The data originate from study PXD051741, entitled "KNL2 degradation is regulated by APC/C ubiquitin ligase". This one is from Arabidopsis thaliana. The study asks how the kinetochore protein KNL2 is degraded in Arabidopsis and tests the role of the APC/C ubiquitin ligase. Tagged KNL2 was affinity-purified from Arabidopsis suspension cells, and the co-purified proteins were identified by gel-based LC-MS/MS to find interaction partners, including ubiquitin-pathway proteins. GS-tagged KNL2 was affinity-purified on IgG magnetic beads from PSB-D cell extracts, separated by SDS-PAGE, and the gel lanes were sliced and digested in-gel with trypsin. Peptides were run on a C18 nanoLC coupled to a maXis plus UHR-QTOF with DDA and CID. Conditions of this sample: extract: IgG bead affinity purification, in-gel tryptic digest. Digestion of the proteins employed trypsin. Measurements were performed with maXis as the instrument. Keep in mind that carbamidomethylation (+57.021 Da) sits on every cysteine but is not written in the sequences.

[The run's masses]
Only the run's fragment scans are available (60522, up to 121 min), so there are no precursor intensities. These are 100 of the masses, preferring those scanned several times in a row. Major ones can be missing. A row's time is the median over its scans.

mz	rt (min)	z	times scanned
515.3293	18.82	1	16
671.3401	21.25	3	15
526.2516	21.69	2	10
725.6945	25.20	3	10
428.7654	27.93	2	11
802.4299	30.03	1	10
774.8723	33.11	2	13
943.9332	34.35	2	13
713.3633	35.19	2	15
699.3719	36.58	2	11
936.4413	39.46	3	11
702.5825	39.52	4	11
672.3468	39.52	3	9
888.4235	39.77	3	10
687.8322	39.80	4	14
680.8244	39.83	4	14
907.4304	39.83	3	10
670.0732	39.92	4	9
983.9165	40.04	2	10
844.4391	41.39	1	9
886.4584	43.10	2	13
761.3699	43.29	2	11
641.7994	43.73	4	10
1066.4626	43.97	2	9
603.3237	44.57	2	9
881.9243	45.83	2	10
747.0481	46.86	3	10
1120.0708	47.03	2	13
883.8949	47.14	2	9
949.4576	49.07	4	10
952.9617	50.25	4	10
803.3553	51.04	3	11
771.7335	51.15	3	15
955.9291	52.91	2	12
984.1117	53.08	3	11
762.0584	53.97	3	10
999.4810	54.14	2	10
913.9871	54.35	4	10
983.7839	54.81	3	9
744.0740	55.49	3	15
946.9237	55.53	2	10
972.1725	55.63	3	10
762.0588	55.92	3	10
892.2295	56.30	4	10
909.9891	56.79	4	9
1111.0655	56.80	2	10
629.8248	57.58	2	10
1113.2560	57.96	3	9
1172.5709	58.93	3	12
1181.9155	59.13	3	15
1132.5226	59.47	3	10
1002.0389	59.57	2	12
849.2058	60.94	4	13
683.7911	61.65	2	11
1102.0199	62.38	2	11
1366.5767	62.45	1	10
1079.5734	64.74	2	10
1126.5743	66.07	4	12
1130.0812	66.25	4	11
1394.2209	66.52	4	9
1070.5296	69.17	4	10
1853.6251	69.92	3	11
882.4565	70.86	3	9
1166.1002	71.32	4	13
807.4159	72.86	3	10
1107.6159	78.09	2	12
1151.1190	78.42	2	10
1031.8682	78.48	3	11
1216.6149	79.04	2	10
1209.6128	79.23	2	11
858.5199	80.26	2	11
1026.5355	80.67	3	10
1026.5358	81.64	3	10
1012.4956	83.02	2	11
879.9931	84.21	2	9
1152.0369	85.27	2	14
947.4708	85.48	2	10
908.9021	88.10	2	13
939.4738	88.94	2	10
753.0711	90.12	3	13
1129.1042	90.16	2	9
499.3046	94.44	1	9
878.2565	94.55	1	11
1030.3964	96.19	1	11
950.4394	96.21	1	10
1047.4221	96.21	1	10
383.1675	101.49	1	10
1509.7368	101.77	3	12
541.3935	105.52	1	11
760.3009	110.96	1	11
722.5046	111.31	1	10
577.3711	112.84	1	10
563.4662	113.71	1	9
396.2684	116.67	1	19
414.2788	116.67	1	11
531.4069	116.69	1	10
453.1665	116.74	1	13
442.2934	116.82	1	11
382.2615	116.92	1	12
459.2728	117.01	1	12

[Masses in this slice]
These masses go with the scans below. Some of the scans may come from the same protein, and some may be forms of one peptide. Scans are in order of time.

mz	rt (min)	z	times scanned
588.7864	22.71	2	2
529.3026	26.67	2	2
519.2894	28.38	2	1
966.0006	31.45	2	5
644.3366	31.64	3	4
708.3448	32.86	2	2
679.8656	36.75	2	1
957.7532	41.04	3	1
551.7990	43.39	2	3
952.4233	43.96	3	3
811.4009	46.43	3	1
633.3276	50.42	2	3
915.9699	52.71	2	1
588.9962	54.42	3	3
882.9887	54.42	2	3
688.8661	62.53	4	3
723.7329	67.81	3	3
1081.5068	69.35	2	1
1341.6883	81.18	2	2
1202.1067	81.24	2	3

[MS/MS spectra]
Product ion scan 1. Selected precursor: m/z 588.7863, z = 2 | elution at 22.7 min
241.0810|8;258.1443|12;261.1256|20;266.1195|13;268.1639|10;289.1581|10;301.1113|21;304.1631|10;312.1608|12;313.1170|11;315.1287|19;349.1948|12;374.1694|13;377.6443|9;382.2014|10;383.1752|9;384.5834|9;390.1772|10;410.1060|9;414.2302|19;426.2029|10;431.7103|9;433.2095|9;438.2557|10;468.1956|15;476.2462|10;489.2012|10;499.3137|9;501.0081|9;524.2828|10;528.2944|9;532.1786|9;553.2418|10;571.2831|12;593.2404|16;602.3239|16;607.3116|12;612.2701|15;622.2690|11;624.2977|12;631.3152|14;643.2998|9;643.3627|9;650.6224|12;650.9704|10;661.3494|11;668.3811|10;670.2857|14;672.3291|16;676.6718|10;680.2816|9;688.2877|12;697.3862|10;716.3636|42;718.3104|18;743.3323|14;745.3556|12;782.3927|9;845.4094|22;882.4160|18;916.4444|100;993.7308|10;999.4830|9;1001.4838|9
Assignments: {"304.16": "y2", "602.32": "y5", "716.36": "y6", "845.41": "y7", "916.44": "y8", "261.13": "b2", "999.48": "y9-64", "268.16": "b3-64", "315.13": "int AEN"}
Interpretation: LM[+15.9949]AENANLER
Probability: 99%
From: Homeobox-leucine zipper protein HDG6 (HDG6, Q9FVI6)

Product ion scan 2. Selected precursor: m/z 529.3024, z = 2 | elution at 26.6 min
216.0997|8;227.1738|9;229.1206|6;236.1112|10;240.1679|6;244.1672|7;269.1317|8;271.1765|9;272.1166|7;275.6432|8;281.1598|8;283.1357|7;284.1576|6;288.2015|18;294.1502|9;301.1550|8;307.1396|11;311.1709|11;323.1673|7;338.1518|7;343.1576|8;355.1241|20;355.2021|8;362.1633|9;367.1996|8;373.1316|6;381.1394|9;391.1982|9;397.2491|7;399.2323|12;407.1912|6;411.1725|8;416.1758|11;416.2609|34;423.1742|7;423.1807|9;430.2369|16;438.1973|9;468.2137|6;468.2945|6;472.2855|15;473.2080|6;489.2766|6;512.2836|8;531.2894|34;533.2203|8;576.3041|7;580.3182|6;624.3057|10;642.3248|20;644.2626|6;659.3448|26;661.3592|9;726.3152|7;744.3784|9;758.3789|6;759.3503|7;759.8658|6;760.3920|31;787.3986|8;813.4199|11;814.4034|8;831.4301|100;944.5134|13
Assignments: {"288.20": "y2", "416.26": "y3", "531.29": "y4", "659.34": "y5", "760.39": "y6", "831.43": "y7", "944.51": "y8", "227.17": "b2", "271.18": "y2-17", "399.23": "y3-17", "642.32": "y5-17", "813.42": "y7-18", "814.40": "y7-17", "416.18": "int ATQD"}
Interpretation: LLATQDQLR
Probability: 99%
From: Homeobox-leucine zipper protein HDG6 (HDG6, Q9FVI6)

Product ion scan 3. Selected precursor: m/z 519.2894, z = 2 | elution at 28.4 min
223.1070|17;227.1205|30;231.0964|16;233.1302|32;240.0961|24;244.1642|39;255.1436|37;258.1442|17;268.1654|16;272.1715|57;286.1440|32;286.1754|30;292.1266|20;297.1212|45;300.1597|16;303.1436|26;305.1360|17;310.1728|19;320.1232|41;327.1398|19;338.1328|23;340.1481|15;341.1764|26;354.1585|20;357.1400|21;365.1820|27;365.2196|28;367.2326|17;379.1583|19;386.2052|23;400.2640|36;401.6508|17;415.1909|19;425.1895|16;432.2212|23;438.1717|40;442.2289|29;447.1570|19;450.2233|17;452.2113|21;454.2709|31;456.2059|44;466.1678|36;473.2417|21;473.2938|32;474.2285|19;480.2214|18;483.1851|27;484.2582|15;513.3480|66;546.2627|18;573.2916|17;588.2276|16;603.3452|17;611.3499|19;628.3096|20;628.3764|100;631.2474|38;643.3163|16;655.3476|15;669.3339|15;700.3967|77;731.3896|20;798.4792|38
Assignments: {"272.17": "y2", "400.26": "y3", "513.35": "y4", "628.38": "y5", "798.48": "y7", "240.10": "b2", "297.12": "b3", "255.14": "y2-17", "611.35": "y5-17"}
Interpretation: [-17.0265]-QQGLDIKPR
Probability: 99%
From: Sucrose synthase 1 (SUS1, P49040) (or a close relative)

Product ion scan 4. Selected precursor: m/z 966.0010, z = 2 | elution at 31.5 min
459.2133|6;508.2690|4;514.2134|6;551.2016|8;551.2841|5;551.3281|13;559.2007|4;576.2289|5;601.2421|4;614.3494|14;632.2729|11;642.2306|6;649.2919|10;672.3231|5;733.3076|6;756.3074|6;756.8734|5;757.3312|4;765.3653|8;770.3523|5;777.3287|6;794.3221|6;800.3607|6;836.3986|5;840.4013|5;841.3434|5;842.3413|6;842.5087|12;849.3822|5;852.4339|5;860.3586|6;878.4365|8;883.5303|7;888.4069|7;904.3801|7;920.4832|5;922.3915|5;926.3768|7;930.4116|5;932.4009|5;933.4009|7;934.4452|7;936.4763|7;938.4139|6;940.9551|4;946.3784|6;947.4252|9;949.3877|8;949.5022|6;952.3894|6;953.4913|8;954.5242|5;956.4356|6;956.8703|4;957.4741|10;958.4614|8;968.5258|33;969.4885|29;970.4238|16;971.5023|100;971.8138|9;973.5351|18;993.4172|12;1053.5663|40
Assignments: {"1053.57": "y10", "649.29": "b6", "878.44": "b8", "632.27": "b6-17", "733.31": "b7-17", "958.46": "b9-17", "957.47": "p-17^2"}
Interpretation: SSFNNVTKPPGQIVEASR
Probability: 60%
From: Homeobox-leucine zipper protein HDG6 (HDG6, Q9FVI6), if the peptide is right

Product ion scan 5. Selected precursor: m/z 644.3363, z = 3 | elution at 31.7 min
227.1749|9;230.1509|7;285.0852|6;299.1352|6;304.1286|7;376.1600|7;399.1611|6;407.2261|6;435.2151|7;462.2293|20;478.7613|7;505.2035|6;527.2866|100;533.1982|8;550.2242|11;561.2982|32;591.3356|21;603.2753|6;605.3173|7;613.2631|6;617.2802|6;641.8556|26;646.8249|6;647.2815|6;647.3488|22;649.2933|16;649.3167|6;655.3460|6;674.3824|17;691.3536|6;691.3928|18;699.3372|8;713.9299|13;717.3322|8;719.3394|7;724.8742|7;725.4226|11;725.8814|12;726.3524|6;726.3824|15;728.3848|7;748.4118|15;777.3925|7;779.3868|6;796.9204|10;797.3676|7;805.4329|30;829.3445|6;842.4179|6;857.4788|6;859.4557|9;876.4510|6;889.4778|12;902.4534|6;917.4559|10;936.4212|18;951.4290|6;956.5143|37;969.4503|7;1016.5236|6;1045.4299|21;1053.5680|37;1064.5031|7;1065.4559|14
Assignments: {"462.23": "y4", "561.30": "y5", "674.38": "y6", "859.46": "y8", "956.51": "y9", "478.76": "y9^2", "1053.57": "y10", "527.29": "y10^2", "591.34": "y11^2", "641.86": "y12^2", "691.39": "y13^2", "748.41": "y14^2", "805.43": "y15^2", "550.22": "b5", "649.29": "b6", "796.92": "y15-17^2", "304.13": "b3-18", "533.20": "b5-17", "726.38": "b14-18^2", "230.15": "int TK", "376.16": "int FNN"}
Interpretation: SSFNNVTKPPGQIVEASR
Probability: 99%
From: Homeobox-leucine zipper protein HDG6 (HDG6, Q9FVI6)

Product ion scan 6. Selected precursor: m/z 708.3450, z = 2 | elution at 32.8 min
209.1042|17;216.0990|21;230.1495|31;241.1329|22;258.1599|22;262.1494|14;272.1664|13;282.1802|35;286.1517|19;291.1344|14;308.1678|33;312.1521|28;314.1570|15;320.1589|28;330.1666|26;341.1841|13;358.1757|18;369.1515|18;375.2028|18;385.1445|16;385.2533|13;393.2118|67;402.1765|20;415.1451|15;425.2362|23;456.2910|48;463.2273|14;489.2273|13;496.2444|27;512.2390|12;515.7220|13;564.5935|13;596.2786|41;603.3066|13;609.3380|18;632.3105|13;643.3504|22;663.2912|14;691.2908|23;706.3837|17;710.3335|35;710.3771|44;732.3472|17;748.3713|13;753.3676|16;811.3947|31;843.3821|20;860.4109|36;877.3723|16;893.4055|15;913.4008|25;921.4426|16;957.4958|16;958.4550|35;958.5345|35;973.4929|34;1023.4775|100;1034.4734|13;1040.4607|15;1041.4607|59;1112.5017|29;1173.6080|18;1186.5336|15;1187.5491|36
Assignments: {"609.34": "y4", "811.39": "y6", "1023.48": "y8", "512.24": "y8^2", "1186.53": "y9", "230.15": "b2", "393.21": "b3", "375.20": "b3-18"}
Interpretation: TKYPDSDIYWK
Probability: 90%
From: Sucrose synthase 1 (SUS1, P49040) (or a close relative)
Likely also present: IESLIQEDQNVK (2+, m/z 708.37): b3 330.17, y5 603.31, y6 732.35, y7 860.41, y8 973.49, y10 1173.61

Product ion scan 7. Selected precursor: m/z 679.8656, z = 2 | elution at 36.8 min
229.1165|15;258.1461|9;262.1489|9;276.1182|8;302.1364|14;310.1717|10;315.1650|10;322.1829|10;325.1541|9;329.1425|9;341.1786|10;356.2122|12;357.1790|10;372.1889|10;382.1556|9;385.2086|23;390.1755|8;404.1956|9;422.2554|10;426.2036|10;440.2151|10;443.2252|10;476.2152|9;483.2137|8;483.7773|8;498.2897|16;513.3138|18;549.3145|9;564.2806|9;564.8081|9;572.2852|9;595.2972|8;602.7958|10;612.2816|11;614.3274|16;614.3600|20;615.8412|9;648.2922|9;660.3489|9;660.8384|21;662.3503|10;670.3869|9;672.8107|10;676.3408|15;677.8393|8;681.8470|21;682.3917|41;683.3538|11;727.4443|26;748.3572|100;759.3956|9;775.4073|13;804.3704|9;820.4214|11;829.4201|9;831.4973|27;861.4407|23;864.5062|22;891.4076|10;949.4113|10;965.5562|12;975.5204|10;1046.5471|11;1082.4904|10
Assignments: {"262.15": "y2", "564.28": "y6", "748.36": "y8", "861.44": "y9", "385.21": "b4", "498.29": "b5"}
Interpretation: EAALLIPSSAGSSR
Probability: 90%
From: AUGMIN subunit 6 (AUG6, Q94BP7)
Likely also present: DLYTHLTPIQR (2+, m/z 678.87): b2 229.12, y4 513.31, y5 614.36, y6 727.44, y7 864.51, y8 965.56

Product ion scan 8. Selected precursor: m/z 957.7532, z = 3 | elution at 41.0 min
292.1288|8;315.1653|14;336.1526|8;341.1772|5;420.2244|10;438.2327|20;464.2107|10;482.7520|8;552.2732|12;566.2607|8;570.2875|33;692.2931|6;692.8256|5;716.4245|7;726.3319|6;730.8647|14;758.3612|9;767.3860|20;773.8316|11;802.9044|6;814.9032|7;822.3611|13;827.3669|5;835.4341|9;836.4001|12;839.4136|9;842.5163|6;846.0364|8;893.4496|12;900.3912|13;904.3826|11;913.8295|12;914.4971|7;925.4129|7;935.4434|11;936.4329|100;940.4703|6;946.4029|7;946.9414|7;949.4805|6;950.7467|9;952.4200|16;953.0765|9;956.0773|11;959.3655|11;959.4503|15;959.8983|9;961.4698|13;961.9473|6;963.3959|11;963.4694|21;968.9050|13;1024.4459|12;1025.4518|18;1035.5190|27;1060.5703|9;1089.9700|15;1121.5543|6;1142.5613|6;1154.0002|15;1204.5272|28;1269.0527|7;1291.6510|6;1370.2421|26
Assignments: {"692.29": "y11^2", "773.83": "y12^2", "904.38": "y14^2", "968.91": "y15^2", "1025.45": "y16^2", "1089.97": "y17^2", "1154.00": "y18^2", "1204.53": "y19^2", "846.04": "y20^3", "900.39": "y21^3", "336.15": "b3", "464.21": "b4", "822.36": "b7", "935.44": "b8", "959.90": "y15-18^2"}
Interpretation: TAYQTQELENFYM[+15.9949]ENPHPTEEQR
Probability: 90%
From: Homeobox-leucine zipper protein HDG6 (HDG6, Q9FVI6)

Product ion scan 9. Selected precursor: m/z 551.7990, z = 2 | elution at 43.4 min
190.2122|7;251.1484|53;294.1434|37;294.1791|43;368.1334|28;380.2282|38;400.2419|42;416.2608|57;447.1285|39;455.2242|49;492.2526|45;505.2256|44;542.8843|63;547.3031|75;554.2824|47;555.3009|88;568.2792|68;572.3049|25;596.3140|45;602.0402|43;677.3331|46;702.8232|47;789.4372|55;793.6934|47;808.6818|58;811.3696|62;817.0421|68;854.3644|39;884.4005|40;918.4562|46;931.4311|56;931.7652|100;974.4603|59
Assignments: {"416.26": "y3", "547.30": "y4", "789.44": "y6", "918.46": "y7"}
Interpretation: ALEIEMLQR
Probability: 90%
From: Sucrose synthase 1 (SUS1, P49040)

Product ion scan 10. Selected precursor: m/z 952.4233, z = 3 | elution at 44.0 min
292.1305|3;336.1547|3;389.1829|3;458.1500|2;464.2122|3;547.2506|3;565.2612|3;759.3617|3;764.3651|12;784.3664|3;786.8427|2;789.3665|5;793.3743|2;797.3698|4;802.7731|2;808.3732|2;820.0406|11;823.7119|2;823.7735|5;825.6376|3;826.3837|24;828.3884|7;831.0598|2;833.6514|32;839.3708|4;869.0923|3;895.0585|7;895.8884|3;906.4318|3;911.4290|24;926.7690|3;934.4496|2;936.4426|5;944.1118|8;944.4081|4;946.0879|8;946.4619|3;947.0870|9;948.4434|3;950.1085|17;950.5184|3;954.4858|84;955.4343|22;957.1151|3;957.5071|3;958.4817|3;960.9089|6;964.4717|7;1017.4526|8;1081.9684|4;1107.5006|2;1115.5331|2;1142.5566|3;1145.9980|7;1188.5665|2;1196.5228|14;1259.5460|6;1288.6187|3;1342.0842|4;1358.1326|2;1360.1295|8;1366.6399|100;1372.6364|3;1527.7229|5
Relative to scan 8, this peptide measures about 15.99 Da lighter. Shared peaks include scan 8's b3 and b4. Shifted by that mass, divided by the ion's charge: scan 8's y15^2 to 960.91, y16^2 to 1017.45, y17^2 to 1081.97, y18^2 to 1146.00, y19^2 to 1196.52.
Assignments: {"759.36": "y6", "1107.50": "y9", "839.37": "y13^2", "960.91": "y15^2", "1017.45": "y16^2", "1081.97": "y17^2", "1146.00": "y18^2", "1196.52": "y19^2", "1342.08": "y21^2", "895.06": "y21^3", "336.15": "b3", "464.21": "b4", "565.26": "b5", "547.25": "b5-18"}
Interpretation: TAYQTQELENFYMENPHPTEEQR
Probability: 90%
From: Homeobox-leucine zipper protein HDG6 (HDG6, Q9FVI6)

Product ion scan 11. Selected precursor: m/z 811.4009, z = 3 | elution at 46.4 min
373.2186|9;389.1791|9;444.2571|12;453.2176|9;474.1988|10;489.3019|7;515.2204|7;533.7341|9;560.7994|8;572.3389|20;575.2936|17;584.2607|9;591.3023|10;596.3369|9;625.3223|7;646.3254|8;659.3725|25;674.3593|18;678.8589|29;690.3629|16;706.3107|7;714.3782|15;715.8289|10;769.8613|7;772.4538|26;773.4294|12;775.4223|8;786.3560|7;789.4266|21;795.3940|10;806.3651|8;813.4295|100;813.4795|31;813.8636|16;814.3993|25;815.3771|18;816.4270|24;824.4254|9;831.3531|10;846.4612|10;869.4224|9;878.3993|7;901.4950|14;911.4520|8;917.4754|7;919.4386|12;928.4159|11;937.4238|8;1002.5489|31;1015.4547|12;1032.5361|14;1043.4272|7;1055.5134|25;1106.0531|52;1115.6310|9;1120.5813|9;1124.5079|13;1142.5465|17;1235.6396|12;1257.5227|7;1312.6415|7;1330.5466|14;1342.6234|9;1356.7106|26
Assignments: {"572.34": "y6", "659.37": "y7", "772.45": "y8", "901.50": "y9", "1002.55": "y10", "1115.63": "y11", "928.42": "b8", "1015.45": "b9", "715.83": "b13^2", "878.40": "b16-18^2", "1055.51": "b20-18^2"}
Interpretation: HCESLSTLSSTNLTEISPGLSAK
Probability: 90%
From: Homeobox-leucine zipper protein HDG6 (HDG6, Q9FVI6)

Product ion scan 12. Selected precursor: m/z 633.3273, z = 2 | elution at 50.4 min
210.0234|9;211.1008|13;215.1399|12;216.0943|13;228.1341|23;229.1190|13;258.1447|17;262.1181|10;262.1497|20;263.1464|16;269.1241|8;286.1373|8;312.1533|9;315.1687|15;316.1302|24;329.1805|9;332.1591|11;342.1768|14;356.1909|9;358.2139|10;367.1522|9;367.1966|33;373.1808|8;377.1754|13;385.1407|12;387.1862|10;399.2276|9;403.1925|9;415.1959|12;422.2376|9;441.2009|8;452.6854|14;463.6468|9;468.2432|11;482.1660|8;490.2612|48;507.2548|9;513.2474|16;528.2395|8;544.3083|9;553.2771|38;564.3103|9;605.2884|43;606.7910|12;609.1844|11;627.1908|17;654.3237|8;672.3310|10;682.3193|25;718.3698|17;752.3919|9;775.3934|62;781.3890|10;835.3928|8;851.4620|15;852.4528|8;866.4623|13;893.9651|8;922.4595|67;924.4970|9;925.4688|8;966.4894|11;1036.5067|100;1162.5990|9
Assignments: {"367.20": "y3", "553.28": "y4", "682.32": "y5", "781.39": "y6", "228.13": "b2", "315.17": "b3", "468.24": "b5-17"}
Interpretation: NLSGLVEWYGK
Probability: 90%
From: Sucrose synthase 1 (SUS1, P49040) (or a close relative)

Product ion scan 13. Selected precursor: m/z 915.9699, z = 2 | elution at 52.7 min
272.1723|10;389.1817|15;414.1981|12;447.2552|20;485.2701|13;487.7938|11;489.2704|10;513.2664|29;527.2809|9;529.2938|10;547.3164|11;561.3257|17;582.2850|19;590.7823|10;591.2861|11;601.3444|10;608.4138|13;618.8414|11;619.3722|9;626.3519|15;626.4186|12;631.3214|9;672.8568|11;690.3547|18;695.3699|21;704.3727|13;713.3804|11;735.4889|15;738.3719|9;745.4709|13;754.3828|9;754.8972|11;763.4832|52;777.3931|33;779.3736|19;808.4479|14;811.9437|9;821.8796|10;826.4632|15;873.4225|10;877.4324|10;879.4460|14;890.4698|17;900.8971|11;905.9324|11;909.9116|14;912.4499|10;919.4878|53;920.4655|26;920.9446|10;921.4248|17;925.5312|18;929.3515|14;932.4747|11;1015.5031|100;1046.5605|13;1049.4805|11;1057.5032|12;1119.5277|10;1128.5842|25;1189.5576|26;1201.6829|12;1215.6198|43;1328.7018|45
Assignments: {"272.17": "y2", "1189.56": "y11", "529.29": "b6"}
Interpretation: ISGSALLAAMDQSSQVPR
Probability: 60%
From: AUGMIN subunit 6 (AUG6, Q94BP7), if the peptide is right

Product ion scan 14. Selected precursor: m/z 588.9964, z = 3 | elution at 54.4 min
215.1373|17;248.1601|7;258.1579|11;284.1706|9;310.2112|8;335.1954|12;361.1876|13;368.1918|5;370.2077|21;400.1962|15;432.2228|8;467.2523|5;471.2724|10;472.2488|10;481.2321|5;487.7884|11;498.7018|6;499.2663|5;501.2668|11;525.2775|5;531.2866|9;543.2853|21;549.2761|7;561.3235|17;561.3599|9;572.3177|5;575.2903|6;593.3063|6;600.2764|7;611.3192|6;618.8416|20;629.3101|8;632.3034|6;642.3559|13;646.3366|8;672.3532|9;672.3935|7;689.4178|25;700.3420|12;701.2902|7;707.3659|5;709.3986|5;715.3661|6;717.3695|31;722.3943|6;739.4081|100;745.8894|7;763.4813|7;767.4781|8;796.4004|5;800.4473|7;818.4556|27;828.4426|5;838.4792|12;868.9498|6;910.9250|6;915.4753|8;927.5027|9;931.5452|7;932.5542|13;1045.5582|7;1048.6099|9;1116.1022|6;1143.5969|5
Assignments: {"284.17": "y2", "472.25": "y4", "543.29": "y5", "642.36": "y6", "739.41": "y7", "370.21": "y7^2", "838.48": "y8", "1048.61": "y10", "400.20": "b3", "499.27": "b4", "646.34": "b5", "717.37": "b6", "927.50": "b8", "368.19": "y3-17", "525.28": "y5-18", "629.31": "b5-17", "700.34": "b6-17", "258.16": "a2", "471.27": "a4", "310.21": "int PIV", "361.19": "int NVF", "432.22": "int NVFA", "593.31": "int PVASTH"}
Interpretation: WVNVFAPIVPVASTHK
Probability: 99%
From: Homeobox-leucine zipper protein HDG6 (HDG6, Q9FVI6)

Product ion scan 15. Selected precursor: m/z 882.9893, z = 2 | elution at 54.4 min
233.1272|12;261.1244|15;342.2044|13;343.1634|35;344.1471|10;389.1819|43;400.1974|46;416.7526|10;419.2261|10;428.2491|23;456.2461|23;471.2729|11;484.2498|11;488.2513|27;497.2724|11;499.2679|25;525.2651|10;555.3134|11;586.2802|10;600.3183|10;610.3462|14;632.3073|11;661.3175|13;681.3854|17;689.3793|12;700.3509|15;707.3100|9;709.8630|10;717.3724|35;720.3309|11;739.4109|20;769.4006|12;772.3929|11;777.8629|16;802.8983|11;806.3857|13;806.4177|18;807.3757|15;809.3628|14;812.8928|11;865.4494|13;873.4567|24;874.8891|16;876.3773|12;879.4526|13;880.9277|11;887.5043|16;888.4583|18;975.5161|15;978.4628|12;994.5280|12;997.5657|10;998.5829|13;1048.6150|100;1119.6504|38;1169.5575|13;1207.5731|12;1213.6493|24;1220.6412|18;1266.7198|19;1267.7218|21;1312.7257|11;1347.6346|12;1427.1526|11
The same neutral mass as scan 14, at another charge and at about the same time. Recurring here: that scan's b3, b4, b6, y7 and y10.
Assignments: {"739.41": "y7", "1048.62": "y10", "1119.65": "y11", "1266.72": "y12", "400.20": "b3", "499.27": "b4", "717.37": "b6", "700.35": "b6-17", "471.27": "a4", "689.38": "a6", "456.25": "int PVAST", "1267.72": "y12 iso1"}
Interpretation: WVNVFAPIVPVASTHK
Probability: 90%
From: Homeobox-leucine zipper protein HDG6 (HDG6, Q9FVI6)

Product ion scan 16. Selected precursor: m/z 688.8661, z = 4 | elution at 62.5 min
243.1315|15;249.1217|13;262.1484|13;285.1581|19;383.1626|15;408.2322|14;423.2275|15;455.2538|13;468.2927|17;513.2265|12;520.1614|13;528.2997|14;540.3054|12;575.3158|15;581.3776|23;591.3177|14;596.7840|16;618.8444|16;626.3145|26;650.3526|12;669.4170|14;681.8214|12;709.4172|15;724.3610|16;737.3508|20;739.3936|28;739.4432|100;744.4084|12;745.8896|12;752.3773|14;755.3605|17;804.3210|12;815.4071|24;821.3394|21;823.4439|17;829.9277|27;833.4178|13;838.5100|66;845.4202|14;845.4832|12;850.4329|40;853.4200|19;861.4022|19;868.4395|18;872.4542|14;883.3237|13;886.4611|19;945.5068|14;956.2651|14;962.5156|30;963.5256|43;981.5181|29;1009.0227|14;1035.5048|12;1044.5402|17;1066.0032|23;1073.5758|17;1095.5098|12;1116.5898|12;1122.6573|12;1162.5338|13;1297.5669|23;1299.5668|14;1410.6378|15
Assignments: {"468.29": "y4", "581.38": "y5", "739.44": "y7", "838.51": "y8", "1122.66": "y11", "744.41": "y14^2", "829.93": "y16^2", "886.46": "y17^2", "591.32": "y17^3", "243.13": "b2", "755.36": "b7", "868.44": "b8", "981.52": "b9", "737.35": "b7-18", "850.43": "b8-18", "963.53": "b9-18"}
Interpretation: ELDGKPDLIIGNYSDGNLVASLLAHK
Probability: 90%
From: Sucrose synthase 1 (SUS1, P49040) (or a close relative)

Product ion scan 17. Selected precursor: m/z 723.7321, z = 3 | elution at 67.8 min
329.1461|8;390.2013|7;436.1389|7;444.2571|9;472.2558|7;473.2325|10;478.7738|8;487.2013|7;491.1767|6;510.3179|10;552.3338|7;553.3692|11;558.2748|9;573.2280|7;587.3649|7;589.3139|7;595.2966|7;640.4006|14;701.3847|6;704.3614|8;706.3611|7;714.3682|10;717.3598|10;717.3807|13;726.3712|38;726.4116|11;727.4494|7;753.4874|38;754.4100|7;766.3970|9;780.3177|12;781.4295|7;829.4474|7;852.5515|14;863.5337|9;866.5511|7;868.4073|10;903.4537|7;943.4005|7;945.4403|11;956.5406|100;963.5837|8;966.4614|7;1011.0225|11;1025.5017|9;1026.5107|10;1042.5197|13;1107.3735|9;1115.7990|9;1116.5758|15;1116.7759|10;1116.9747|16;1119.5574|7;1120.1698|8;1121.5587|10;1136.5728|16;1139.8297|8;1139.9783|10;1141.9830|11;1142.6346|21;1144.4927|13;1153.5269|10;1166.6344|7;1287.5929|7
Assignments: {"553.37": "y5", "640.40": "y6", "753.49": "y7", "852.55": "y8", "473.23": "b5", "714.37": "b7", "1042.52": "b10", "963.58": "y9-17", "1025.50": "b10-17", "1026.51": "b10-17 iso1"}
Interpretation: SGSLQQIQAEFQVISPLVPK
Probability: 90%
From: Homeobox-leucine zipper protein HDG6 (HDG6, Q9FVI6)

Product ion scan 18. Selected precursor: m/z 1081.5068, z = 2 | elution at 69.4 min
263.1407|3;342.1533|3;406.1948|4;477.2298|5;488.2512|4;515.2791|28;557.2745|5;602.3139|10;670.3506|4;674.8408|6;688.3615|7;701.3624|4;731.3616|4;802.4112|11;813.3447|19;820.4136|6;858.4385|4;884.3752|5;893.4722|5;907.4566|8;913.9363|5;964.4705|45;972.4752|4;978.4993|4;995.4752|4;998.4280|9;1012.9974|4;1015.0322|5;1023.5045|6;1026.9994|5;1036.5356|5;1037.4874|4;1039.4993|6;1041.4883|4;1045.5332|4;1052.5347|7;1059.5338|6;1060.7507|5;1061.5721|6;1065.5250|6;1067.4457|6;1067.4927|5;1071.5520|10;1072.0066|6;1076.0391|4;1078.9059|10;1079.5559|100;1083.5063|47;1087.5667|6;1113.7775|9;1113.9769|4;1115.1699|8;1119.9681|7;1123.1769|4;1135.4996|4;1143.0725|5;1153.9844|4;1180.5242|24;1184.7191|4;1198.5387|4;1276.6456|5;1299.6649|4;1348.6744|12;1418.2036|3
Assignments: none made
Interpretation: not identified

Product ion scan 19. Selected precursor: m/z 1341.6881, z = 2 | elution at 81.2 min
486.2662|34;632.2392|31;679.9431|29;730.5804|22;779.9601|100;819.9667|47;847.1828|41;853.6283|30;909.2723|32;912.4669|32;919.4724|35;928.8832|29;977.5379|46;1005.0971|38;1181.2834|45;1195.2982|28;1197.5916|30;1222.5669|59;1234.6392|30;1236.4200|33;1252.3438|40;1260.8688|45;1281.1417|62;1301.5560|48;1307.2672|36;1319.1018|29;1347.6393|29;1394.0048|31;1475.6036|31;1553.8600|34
Assignments: none made
Interpretation: no confident match

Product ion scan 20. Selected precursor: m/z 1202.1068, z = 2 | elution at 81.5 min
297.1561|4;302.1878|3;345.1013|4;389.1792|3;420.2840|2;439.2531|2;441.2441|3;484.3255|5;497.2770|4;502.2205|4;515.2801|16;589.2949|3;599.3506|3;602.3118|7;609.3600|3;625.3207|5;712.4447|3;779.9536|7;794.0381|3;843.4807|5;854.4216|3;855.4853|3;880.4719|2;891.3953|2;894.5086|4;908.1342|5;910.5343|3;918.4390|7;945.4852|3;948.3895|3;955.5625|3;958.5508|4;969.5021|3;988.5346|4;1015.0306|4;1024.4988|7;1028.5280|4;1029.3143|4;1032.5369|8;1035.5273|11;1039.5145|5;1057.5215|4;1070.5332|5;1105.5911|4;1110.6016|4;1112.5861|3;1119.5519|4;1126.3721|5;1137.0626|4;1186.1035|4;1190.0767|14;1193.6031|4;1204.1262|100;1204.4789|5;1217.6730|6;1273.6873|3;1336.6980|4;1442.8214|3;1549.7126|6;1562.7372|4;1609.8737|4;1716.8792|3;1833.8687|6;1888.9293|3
Assignments: {"484.33": "y4", "599.35": "y5", "712.44": "y6", "843.48": "y7", "1273.69": "y10", "1833.87": "y15", "1024.50": "y17^2", "855.49": "b8", "439.25": "b4-18", "609.36": "b6-18", "1193.60": "p-17^2"}
Interpretation: ELITLGEVDCPFWMIDPIVR
Probability: 90%
From: Homeobox-leucine zipper protein HDG6 (HDG6, Q9FVI6)

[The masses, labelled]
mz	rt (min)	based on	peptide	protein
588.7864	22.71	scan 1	LM[+15.9949]AENANLER	HDG6
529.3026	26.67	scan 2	LLATQDQLR	HDG6
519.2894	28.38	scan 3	[-17.0265]-QQGLDIKPR	SUS1 (or a close relative)
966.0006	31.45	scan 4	SSFNNVTKPPGQIVEASR (uncertain)	HDG6, if the peptide is right
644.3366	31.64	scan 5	SSFNNVTKPPGQIVEASR	HDG6
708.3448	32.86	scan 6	TKYPDSDIYWK	SUS1 (or a close relative)
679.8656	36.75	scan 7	EAALLIPSSAGSSR	AUG6
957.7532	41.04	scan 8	TAYQTQELENFYM[+15.9949]ENPHPTEEQR	HDG6
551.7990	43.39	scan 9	ALEIEMLQR	SUS1
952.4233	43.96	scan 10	TAYQTQELENFYMENPHPTEEQR	HDG6
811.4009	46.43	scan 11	HCESLSTLSSTNLTEISPGLSAK	HDG6
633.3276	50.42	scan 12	NLSGLVEWYGK	SUS1 (or a close relative)
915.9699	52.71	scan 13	ISGSALLAAMDQSSQVPR (uncertain)	AUG6, if the peptide is right
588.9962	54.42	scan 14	WVNVFAPIVPVASTHK	HDG6
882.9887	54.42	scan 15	WVNVFAPIVPVASTHK	HDG6
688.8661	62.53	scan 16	ELDGKPDLIIGNYSDGNLVASLLAHK	SUS1 (or a close relative)
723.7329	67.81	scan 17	SGSLQQIQAEFQVISPLVPK	HDG6
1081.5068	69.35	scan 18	unassigned	-
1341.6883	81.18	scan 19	unassigned	-
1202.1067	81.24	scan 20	ELITLGEVDCPFWMIDPIVR	HDG6

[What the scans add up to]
- Scans 1, 2, 5, 8, 10, 11, 14, 15, 17 and 20: 8 peptides of Homeobox-leucine zipper protein HDG6 (HDG6, Q9FVI6). These scans cover residues 48-70, 114-122, 149-158, 223-242, 255-272, 294-309, 320-339 and 433-455 of its 686 residues. Scan 4 may belong here too.
- Scans 3, 6, 9, 12 and 16: 5 peptides of Sucrose synthase 1 (SUS1, P49040). These scans cover residues 314-322, 325-333, 403-428, 443-453 and 586-596 of its 808 residues. 4 of the peptides could also come from a close relative.